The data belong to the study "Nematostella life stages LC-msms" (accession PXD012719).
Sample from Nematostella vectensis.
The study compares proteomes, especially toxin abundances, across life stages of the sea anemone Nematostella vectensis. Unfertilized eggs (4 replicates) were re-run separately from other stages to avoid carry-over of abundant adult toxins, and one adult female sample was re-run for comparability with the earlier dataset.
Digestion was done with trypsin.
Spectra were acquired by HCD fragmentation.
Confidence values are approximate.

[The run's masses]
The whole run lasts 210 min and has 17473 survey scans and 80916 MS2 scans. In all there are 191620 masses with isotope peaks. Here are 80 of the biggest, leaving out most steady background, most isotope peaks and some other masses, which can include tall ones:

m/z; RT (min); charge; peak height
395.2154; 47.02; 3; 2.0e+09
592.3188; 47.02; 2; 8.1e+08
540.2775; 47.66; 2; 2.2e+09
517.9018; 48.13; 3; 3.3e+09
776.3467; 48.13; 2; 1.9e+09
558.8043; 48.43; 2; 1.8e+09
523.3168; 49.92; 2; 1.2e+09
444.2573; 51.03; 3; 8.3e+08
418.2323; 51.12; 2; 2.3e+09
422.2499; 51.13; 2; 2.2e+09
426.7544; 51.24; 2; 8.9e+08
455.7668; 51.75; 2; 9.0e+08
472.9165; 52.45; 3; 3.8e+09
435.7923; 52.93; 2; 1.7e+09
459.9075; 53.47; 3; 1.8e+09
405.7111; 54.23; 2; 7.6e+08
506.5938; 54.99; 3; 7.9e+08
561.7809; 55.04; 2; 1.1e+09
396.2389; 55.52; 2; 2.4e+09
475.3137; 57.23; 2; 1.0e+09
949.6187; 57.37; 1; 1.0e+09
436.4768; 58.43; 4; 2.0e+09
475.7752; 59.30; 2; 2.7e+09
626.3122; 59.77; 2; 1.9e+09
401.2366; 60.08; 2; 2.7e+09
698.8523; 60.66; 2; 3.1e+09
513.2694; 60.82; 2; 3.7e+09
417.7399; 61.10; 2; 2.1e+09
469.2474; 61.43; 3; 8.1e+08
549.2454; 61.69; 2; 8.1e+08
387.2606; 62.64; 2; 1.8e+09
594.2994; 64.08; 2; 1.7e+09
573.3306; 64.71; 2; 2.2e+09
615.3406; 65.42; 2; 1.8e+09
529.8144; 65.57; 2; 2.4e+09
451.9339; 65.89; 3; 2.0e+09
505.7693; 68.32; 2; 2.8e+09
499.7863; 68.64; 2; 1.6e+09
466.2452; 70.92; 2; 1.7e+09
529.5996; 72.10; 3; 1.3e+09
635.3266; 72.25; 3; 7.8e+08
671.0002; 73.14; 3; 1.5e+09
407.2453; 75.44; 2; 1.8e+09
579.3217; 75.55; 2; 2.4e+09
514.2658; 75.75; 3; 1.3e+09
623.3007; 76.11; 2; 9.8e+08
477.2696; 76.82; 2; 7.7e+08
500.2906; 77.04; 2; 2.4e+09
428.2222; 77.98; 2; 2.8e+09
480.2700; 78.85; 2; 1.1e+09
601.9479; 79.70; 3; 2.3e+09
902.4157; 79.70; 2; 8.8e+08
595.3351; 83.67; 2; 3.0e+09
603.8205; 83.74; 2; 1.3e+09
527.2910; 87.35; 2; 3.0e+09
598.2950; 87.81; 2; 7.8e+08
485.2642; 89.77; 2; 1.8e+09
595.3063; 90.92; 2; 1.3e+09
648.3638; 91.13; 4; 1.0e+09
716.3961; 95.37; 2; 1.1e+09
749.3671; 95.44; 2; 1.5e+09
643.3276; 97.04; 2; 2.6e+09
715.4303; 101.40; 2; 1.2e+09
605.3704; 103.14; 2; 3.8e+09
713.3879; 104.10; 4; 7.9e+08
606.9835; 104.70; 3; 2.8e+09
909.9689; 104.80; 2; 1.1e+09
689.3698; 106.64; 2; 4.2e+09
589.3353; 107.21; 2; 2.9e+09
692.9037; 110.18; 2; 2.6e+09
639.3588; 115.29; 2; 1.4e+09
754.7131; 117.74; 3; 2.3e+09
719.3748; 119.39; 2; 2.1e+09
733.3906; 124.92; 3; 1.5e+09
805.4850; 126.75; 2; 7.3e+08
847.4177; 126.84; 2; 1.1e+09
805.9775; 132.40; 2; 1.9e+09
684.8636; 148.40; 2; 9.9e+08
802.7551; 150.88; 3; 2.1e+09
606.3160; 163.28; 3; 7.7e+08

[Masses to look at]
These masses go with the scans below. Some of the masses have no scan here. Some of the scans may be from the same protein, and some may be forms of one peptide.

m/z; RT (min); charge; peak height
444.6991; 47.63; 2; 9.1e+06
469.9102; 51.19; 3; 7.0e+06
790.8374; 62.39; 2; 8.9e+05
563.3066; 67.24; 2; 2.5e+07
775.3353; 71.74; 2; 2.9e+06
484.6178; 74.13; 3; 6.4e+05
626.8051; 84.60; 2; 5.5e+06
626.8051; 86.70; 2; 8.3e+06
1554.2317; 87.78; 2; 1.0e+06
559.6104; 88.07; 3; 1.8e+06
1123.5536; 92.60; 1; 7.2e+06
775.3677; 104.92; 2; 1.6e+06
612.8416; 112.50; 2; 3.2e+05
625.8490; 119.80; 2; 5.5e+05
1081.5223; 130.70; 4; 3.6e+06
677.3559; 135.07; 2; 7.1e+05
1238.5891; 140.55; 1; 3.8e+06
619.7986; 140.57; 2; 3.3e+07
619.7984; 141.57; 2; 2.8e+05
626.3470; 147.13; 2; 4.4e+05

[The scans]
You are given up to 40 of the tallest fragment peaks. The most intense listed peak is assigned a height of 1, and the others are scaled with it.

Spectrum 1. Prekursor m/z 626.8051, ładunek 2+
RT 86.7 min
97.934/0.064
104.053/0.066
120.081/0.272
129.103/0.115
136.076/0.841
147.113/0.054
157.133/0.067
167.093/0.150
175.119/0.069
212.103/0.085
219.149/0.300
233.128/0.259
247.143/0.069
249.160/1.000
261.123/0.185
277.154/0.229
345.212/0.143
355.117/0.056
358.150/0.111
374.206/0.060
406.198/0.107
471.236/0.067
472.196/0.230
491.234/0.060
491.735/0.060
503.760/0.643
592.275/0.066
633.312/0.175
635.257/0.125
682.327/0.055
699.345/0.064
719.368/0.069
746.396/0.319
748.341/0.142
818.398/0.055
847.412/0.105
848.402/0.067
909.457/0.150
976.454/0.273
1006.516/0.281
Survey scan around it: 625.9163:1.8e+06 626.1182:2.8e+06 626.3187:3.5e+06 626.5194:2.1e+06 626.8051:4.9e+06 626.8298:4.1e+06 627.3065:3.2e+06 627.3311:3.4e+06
Candidates, best first: {"YIEVLYH(cam)C(cam)V": "likely"}
Protein: SUEL-type lectin domain-containing protein (NEMVEDRAFT_v1g106614, A7S6H7), if the peptide is right
Matched peaks:
249.160,a2
136.076,Y immonium
976.454,y7
472.196,y3
277.154,b2
748.341,y5
635.257,y4
358.150,internal YH(cam)
406.198,b3
847.412,y6
471.236,internal LYH(cam)
355.117,internal H(cam)C(cam)

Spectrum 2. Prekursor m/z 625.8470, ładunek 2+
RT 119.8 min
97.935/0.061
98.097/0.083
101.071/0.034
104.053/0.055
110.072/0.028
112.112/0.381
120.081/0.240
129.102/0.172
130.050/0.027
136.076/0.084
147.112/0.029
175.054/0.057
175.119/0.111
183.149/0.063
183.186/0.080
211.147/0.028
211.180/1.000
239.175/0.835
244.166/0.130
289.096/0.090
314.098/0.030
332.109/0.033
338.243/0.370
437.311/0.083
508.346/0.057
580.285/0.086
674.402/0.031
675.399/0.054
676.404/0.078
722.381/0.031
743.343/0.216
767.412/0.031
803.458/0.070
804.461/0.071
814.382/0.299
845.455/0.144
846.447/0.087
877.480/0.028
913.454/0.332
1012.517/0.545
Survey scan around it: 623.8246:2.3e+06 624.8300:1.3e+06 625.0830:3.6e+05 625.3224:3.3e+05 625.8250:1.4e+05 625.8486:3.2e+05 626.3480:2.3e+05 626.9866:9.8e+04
Candidates, best first: {"(+26)-VIVVAYANYGR": "probable"}
Protein: SUEL-type lectin domain-containing protein (NEMVEDRAFT_v1g106614, A7S6H7)
Matched peaks:
211.180,a2
239.175,b2
1012.517,y9
338.243,b3
913.454,y8
814.382,y7
743.343,y6
175.119,y1
580.285,y5
136.076,Y immonium
437.311,b4
98.097,a1
508.346,b5

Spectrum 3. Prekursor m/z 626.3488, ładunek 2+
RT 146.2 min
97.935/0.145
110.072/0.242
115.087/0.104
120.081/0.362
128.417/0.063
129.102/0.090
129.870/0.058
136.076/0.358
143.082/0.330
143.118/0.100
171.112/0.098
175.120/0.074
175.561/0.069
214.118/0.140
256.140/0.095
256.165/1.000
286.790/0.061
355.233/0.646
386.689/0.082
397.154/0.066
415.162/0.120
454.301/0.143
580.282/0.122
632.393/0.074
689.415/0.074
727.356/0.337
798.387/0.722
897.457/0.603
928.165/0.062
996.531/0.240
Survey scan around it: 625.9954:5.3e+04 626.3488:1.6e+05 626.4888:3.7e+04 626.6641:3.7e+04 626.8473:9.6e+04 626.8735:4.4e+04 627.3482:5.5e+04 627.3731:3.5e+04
Candidates, best first: {"(carb)-VIVVAFANYGR": "probable"}
Protein: a variant or close relative of SUEL-type lectin domain-containing protein (NEMVEDRAFT_v1g106614, A7S6H7)
Matched peaks:
256.165,b2
798.387,y7
355.233,b3
897.457,y8
120.081,F immonium
136.076,Y immonium
727.356,y6
143.082,b1
996.531,y9
454.301,b4
580.282,y5
115.087,a1
143.118,internal VA-CO
171.112,internal VA
175.120,y1

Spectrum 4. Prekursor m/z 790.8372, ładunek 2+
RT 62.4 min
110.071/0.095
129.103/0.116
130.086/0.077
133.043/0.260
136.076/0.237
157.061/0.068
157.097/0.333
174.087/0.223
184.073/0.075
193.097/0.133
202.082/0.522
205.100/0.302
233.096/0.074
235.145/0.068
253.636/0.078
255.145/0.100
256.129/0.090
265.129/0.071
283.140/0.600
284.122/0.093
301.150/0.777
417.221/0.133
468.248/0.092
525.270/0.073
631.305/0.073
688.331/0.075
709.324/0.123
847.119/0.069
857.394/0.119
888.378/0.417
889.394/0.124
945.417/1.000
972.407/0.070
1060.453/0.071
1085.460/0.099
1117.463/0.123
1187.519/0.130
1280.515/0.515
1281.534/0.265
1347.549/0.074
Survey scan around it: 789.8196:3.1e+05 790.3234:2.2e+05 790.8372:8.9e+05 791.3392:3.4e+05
Candidates, best first: {"NSVYGD(cam)PC(cam)YGTYK": "possible"}
Protein: SUEL-type lectin domain-containing protein (NEMVEDRAFT_v1g106614, A7S6H7), if the peptide is right
Matched peaks:
301.150,b3
283.140,b3-H2O
202.082,b2
1280.515,y10
888.378,y7
133.043,C(cam) immonium
136.076,Y immonium
174.087,a2
1117.463,y9
129.103,y1-H2O
284.122,b3-NH3
468.248,y4
130.086,y1-NH3
184.073,b2-H2O
631.305,y5
1060.453,y8

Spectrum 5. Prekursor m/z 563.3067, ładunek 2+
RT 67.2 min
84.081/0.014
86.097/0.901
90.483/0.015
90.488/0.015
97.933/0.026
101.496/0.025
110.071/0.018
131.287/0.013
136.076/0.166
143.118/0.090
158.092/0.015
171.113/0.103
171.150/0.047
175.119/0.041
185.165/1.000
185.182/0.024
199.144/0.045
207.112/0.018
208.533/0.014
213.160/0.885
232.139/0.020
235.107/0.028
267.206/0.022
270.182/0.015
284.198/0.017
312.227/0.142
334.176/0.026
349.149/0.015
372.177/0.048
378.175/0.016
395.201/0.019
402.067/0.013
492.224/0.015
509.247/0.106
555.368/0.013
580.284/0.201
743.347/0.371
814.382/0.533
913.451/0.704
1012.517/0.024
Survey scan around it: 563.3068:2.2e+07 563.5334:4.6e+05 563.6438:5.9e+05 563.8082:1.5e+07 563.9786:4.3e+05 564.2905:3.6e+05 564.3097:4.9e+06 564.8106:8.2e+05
Relative to scan 2, this peptide measures about 125.08 Da lighter. The peaks in common include that scan's y1, y5, y6, y7, y8 and y9. Shifted by that mass: scan 2's b3 to 213.160 (b2 here), b4 to 312.227 (b3 here).
Candidates, best first: {"IVVAYANYGR": "confident"}
Protein: SUEL-type lectin domain-containing protein (NEMVEDRAFT_v1g106614, A7S6H7)
Matched peaks:
185.165,a2
86.097,L/I immonium
213.160,b2
913.451,y8
814.382,y7
743.347,y6
580.284,y5
136.076,Y immonium
312.227,b3
509.247,y4
171.113,internal VA
143.118,internal VA-CO
372.177,y6²⁺
171.150,internal VV-CO
199.144,internal VV
175.119,y1
235.107,internal AY
334.176,internal VAY
1012.517,y9
232.139,y2
395.201,y3
207.112,internal AY-CO
378.175,y3-NH3
270.182,internal VVA
158.092,y1-NH3
349.149,internal YAN
492.224,y4-NH3

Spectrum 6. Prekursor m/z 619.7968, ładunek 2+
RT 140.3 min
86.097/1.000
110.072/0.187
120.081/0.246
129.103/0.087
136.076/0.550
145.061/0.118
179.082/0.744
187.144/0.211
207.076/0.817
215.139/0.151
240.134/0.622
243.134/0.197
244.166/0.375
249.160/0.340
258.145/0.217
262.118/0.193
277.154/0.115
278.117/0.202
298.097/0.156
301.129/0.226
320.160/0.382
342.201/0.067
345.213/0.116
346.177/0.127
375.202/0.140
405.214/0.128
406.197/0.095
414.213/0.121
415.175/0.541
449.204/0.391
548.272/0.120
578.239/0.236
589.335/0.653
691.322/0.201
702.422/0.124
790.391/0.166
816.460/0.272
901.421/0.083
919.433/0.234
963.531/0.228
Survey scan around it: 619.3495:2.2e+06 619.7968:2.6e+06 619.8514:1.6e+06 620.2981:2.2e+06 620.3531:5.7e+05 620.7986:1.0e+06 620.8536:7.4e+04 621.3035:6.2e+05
Candidates, best first: {"(carb)-YIEVLYHC(cam)V": "probable"}
Protein: SUEL-type lectin domain-containing protein (NEMVEDRAFT_v1g106614, A7S6H7)
Matched peaks:
86.097,L/I immonium
207.076,b1
179.082,a1
136.076,Y immonium
415.175,y3
449.204,b3
320.160,b2
249.160,internal LY-CO
578.239,y4
919.433,y7
301.129,internal YH
278.117,y2
691.322,y5
243.134,internal IE
110.072,H immonium
790.391,y6
298.097,internal HC(cam)
215.139,internal IE-CO
414.213,internal LYH
548.272,b4
277.154,internal LY
901.421,y7-H2O
342.201,internal IEV

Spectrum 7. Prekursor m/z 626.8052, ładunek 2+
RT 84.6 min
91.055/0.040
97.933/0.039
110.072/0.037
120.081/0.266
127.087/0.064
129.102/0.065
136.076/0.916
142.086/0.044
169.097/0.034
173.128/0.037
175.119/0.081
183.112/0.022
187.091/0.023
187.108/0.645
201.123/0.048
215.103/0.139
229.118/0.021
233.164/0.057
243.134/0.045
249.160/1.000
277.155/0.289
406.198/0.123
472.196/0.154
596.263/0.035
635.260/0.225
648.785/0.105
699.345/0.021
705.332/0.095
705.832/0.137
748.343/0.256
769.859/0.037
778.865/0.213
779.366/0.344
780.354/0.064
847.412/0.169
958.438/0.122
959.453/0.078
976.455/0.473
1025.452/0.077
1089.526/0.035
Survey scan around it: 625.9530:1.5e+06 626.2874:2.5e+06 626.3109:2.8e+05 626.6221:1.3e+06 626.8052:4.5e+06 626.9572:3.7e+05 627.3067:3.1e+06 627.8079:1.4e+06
Candidates, best first: {"YIEVLYH(cam)C(cam)V": "likely"}
Protein: SUEL-type lectin domain-containing protein (NEMVEDRAFT_v1g106614, A7S6H7), if the peptide is right
Matched peaks:
249.160,a2
136.076,Y immonium
976.455,y7
277.155,b2
748.343,y5
635.260,y4
847.412,y6
472.196,y3
406.198,b3
958.438,y7-H2O
201.123,internal EV-CO
243.134,internal IE
110.072,H immonium
229.118,internal EV

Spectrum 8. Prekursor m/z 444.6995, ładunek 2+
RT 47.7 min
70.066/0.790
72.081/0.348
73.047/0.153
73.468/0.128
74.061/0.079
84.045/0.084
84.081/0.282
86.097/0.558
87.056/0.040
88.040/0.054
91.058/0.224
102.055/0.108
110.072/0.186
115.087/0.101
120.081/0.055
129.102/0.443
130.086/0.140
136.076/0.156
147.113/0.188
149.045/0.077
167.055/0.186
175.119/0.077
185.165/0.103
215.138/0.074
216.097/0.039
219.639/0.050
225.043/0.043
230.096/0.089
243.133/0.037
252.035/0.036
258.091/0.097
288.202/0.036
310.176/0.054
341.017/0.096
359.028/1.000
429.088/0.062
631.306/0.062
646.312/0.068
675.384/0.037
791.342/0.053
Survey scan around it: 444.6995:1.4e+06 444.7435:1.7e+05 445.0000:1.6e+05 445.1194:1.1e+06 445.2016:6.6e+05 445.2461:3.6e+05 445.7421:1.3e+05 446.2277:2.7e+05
Candidates, best first: {"PC(cam)YGTYK": "possible"}
Protein: SUEL-type lectin domain-containing protein (NEMVEDRAFT_v1g106614, A7S6H7), if the peptide is right
Matched peaks:
70.066,P immonium
129.102,y1-H2O
84.081,K-NH3 immonium
147.113,y1
136.076,Y immonium
130.086,y1-NH3
258.091,b2
230.096,a2
74.061,T immonium
631.306,y5
310.176,y2
791.342,y6

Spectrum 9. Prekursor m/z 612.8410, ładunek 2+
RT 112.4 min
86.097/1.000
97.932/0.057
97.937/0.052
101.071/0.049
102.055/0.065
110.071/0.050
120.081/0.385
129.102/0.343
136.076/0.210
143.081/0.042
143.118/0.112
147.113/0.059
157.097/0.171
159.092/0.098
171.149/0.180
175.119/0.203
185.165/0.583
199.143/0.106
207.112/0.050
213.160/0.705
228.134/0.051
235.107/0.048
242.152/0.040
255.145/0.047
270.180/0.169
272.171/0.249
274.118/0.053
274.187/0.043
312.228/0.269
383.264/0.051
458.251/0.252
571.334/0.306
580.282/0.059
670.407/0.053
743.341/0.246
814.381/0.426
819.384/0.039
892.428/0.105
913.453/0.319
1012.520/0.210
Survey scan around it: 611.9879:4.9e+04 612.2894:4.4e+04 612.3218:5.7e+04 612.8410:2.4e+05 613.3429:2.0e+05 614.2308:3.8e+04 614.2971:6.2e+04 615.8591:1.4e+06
Relative to scan 2, this peptide measures about 26.01 Da lighter. Shared peaks include scan 2's y1, y5, y6, y7, y8 and y9. Shifted by that mass: that scan's b2 to 213.160, b3 to 312.228.
Candidates, best first: {"VIVVAYANYGR": "confident"}
Protein: SUEL-type lectin domain-containing protein (NEMVEDRAFT_v1g106614, A7S6H7)
Matched peaks:
86.097,L/I immonium
213.160,b2
185.165,a2
814.381,y7
913.453,y8
312.228,b3
743.341,y6
136.076,Y immonium
1012.520,y9
175.119,y1
171.149,internal VV-CO
270.180,internal VVA
199.143,internal VV
580.282,y5
383.264,internal IVVA
207.112,internal AY-CO
235.107,internal AY

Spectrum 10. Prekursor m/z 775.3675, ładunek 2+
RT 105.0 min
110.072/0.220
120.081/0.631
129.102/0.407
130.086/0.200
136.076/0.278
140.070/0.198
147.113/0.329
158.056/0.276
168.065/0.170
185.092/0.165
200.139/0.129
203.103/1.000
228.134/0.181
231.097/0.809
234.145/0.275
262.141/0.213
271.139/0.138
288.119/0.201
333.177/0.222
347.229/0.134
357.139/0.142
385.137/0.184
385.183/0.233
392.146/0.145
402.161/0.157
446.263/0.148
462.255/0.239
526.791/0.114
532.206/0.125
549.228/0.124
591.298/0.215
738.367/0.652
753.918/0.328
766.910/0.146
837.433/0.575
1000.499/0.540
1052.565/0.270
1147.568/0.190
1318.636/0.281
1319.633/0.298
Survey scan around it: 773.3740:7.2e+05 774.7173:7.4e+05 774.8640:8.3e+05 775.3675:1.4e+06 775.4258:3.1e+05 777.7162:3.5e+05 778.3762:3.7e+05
Candidates, best first: {"TEGNFYVFEDLSK picked at isotope +1": "confident"}
Protein: 26S proteasome non-ATPase regulatory subunit 8 (NEMVEDRAFT_v1g190193, A7SIL7)
Matched peaks:
203.103,a2
231.097,b2
738.367,y6
120.081,F immonium
837.433,y7
1000.499,y8
129.102,y1-H2O
147.113,y1
1319.633,y11 iso1
1318.636,y11
136.076,Y immonium
234.145,y2
462.255,y4
591.298,y5
288.119,b3
130.086,y1-NH3
1147.568,y9
385.137,b4-NH3
402.161,b4
392.146,internal FED
347.229,y3
532.206,b5-NH3
549.228,b5

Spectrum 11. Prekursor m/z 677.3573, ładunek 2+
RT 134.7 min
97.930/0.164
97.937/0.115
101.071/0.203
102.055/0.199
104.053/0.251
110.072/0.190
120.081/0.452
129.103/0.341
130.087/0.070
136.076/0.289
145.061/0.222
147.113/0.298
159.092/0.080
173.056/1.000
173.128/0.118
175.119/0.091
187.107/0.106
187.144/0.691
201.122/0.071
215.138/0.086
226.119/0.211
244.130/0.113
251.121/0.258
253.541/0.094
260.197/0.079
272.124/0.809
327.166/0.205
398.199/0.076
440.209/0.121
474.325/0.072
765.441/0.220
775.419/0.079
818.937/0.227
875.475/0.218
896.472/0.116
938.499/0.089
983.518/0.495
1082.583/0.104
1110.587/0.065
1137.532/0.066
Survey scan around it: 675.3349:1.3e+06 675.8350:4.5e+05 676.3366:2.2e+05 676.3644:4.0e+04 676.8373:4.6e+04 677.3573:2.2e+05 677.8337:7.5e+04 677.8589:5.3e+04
Candidates, best first: {"(carb)-EVVSMYQTLIK": "probable"}
Protein: 26S proteasome non-ATPase regulatory subunit 8 (NEMVEDRAFT_v1g190193, A7SIL7)
Matched peaks:
173.056,b1
272.124,b2
187.144,internal TL-CO
983.518,y8
129.103,y1-H2O
147.113,y1
136.076,Y immonium
104.053,M immonium
145.061,a1
765.441,y6
101.071,Q immonium
102.055,E immonium
440.209,b4-H2O
244.130,a2
187.107,internal VS
1082.583,y9
215.138,internal TL
260.197,y2
474.325,y4
130.087,y1-NH3

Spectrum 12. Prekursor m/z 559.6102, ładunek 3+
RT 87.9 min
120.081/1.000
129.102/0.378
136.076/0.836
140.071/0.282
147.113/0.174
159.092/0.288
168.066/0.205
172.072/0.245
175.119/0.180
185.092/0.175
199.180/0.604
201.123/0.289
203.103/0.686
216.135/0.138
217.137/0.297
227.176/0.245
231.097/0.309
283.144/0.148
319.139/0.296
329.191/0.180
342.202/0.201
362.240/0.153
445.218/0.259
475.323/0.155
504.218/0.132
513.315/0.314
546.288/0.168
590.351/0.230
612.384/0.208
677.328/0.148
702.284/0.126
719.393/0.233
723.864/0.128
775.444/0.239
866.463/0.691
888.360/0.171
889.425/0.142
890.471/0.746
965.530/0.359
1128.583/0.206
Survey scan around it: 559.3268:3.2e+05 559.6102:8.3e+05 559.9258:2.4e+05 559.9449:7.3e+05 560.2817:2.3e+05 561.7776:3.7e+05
Candidates, best first: {"TEGNFYVFEDLSKK": "confident"}
Protein: 26S proteasome non-ATPase regulatory subunit 8 (NEMVEDRAFT_v1g190193, A7SIL7)
Matched peaks:
120.081,F immonium
136.076,Y immonium
866.463,y7
203.103,a2
129.102,y1-H2O
965.530,y8
231.097,b2
319.139,internal GNF
201.123,internal LS
172.072,internal GN
719.393,y6
590.351,y5
1128.583,y9
147.113,y1
475.323,y4
362.240,y3
216.135,internal SK
723.864,y12²⁺

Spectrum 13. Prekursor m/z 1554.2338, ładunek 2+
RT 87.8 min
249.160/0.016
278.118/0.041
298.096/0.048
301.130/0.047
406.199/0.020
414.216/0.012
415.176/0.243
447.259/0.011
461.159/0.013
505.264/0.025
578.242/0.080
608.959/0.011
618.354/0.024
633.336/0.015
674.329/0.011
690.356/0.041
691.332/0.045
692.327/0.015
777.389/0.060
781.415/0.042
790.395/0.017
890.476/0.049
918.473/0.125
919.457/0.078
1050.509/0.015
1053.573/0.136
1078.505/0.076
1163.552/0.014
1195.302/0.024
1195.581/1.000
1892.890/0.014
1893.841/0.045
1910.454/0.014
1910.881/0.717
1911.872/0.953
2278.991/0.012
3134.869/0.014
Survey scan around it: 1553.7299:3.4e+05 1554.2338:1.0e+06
Candidates, best first: {"YIEVLYHC(cam)DTQVGC(cam)LYVFRLC(cam)ENR": "probable"}
Protein: SUEL-type lectin domain-containing protein (NEMVEDRAFT_v1g106614, A7S6H7)
Matched peaks:
918.473,b7
578.242,y4
1078.505,b8
890.476,a7
691.332,y5
781.415,b6
505.264,b4
618.354,b5
406.199,b3
249.160,a2
1050.509,a8

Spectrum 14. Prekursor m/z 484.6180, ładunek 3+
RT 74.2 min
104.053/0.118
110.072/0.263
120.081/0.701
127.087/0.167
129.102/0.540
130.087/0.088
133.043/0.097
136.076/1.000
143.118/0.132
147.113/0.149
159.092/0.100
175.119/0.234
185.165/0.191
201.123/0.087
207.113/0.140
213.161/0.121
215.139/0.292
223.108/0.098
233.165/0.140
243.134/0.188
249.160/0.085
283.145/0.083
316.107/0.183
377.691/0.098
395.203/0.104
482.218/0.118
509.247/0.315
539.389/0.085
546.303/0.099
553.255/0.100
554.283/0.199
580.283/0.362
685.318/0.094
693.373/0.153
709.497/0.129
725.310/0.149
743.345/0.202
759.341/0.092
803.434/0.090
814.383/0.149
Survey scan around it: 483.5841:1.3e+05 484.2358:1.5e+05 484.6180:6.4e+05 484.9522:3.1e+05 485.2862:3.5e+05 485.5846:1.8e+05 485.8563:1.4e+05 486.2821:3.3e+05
Against scan 9, this peptide measures about 227.16 Da heavier. Shared peaks include scan 9's y1, y5, y6 and y7. Moved by the same mass: scan 9's b3 to 539.389 (b5 here).
Candidates, best first: {"VKVIVVAYANYGR": "confident"}
Protein: a variant or close relative of SUEL-type lectin domain-containing protein (NEMVEDRAFT_v1g106614, A7S6H7)
Matched peaks:
136.076,Y immonium
580.283,y5
509.247,y4
175.119,y1
743.345,y6
814.383,y7
709.497,b7
395.203,y3
539.389,b5

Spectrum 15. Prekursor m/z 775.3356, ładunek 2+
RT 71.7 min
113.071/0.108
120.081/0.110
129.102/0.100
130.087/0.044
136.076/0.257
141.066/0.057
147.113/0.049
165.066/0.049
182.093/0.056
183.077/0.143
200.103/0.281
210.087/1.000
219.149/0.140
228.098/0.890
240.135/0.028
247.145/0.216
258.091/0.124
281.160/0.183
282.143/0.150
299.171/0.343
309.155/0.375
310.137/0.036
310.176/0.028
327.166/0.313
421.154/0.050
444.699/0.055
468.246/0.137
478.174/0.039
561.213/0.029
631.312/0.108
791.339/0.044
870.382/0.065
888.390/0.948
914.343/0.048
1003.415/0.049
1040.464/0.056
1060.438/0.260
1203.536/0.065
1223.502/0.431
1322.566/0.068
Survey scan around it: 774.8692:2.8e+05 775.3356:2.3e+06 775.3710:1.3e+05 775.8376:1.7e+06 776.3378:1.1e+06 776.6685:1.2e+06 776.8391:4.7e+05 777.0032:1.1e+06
Candidates, best first: {"(+26)-NSVYGDPC(cam)YGTYK": "probable"}
Protein: SUEL-type lectin domain-containing protein (NEMVEDRAFT_v1g106614, A7S6H7)
Matched peaks:
210.087,b2-H2O
888.390,y7
228.098,b2
1223.502,y10
309.155,b3-H2O
299.171,a3
327.166,b3
200.103,a2
1060.438,y9
136.076,Y immonium
468.246,y4
258.091,internal PC(cam)
631.312,y5
113.071,a1
129.102,y1-H2O
1322.566,y11
870.382,y7-H2O
141.066,b1
444.699,y7²⁺
421.154,internal PC(cam)Y
147.113,y1
1003.415,y8
130.087,y1-NH3
791.339,y6
478.174,internal PC(cam)YG
310.137,b3-NH3
310.176,y2

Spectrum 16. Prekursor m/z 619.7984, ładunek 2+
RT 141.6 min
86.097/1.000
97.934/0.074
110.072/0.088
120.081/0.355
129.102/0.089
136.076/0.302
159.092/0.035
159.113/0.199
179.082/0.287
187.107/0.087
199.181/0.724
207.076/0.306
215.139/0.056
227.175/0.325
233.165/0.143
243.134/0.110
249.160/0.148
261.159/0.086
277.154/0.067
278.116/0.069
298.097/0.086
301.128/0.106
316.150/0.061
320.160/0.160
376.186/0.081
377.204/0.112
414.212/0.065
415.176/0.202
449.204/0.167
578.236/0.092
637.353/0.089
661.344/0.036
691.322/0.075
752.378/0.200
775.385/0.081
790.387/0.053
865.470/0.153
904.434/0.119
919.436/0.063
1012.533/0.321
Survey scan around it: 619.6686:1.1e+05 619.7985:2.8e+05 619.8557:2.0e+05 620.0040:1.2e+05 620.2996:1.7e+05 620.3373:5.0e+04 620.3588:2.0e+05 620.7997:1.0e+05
Same precursor as scan 6. Shared peaks include scan 6's b2, b3, y2, y3, y4, y5, y6 and y7.
Candidates, best first: {"(carb)-YIEVLYHC(cam)V": "probable"}
Protein: SUEL-type lectin domain-containing protein (NEMVEDRAFT_v1g106614, A7S6H7)
Matched peaks:
86.097,L/I immonium
207.076,b1
136.076,Y immonium
179.082,a1
415.176,y3
449.204,b3
320.160,b2
249.160,internal LY-CO
243.134,internal IE
301.128,internal YH
578.236,y4
110.072,H immonium
298.097,internal HC(cam)
691.322,y5
278.116,y2
277.154,internal LY
414.212,internal LYH
919.436,y7
215.139,internal IE-CO
790.387,y6
661.344,b5

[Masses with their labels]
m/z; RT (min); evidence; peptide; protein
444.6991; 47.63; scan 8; PC(cam)YGTYK (uncertain); SUEL-type lectin domain-containing protein (A7S6H7), if the peptide is right
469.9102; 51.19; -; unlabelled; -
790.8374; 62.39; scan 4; NSVYGD(cam)PC(cam)YGTYK (only a guess); SUEL-type lectin domain-containing protein (A7S6H7), if the peptide is right
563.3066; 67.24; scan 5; IVVAYANYGR; SUEL-type lectin domain-containing protein (A7S6H7)
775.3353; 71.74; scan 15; (+26)-NSVYGDPC(cam)YGTYK; SUEL-type lectin domain-containing protein (A7S6H7)
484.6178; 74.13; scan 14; VKVIVVAYANYGR; a variant or close relative of SUEL-type lectin domain-containing protein (A7S6H7)
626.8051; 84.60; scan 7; YIEVLYH(cam)C(cam)V (uncertain); SUEL-type lectin domain-containing protein (A7S6H7), if the peptide is right
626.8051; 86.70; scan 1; YIEVLYH(cam)C(cam)V (uncertain); SUEL-type lectin domain-containing protein (A7S6H7), if the peptide is right
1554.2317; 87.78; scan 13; YIEVLYHC(cam)DTQVGC(cam)LYVFRLC(cam)ENR; SUEL-type lectin domain-containing protein (A7S6H7)
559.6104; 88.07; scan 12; TEGNFYVFEDLSKK; 26S proteasome non-ATPase regulatory subunit 8 (A7SIL7)
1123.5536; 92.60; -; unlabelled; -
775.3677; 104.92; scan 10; TEGNFYVFEDLSK picked at isotope +1; 26S proteasome non-ATPase regulatory subunit 8 (A7SIL7)
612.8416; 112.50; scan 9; VIVVAYANYGR; SUEL-type lectin domain-containing protein (A7S6H7)
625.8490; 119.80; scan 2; (+26)-VIVVAYANYGR; SUEL-type lectin domain-containing protein (A7S6H7)
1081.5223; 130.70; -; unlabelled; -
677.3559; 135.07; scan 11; (carb)-EVVSMYQTLIK; 26S proteasome non-ATPase regulatory subunit 8 (A7SIL7)
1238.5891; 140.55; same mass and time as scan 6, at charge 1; (carb)-YIEVLYHC(cam)V; SUEL-type lectin domain-containing protein (A7S6H7)
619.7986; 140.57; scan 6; (carb)-YIEVLYHC(cam)V; SUEL-type lectin domain-containing protein (A7S6H7)
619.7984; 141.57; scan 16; (carb)-YIEVLYHC(cam)V; SUEL-type lectin domain-containing protein (A7S6H7)
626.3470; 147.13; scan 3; (carb)-VIVVAFANYGR; a variant or close relative of SUEL-type lectin domain-containing protein (A7S6H7)

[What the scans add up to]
- Scans 2, 3, 5, 6, 9, 13, 14, 15 and 16: 7 peptides of SUEL-type lectin domain-containing protein (NEMVEDRAFT_v1g106614, A7S6H7) or of its close relatives. Scans 1, 4, 7 and 8 may belong here too.
- Scans 10, 11 and 12: 3 peptides of 26S proteasome non-ATPase regulatory subunit 8 (NEMVEDRAFT_v1g190193, A7SIL7). These scans cover residues 8-18 and 228-241 of its 267 residues.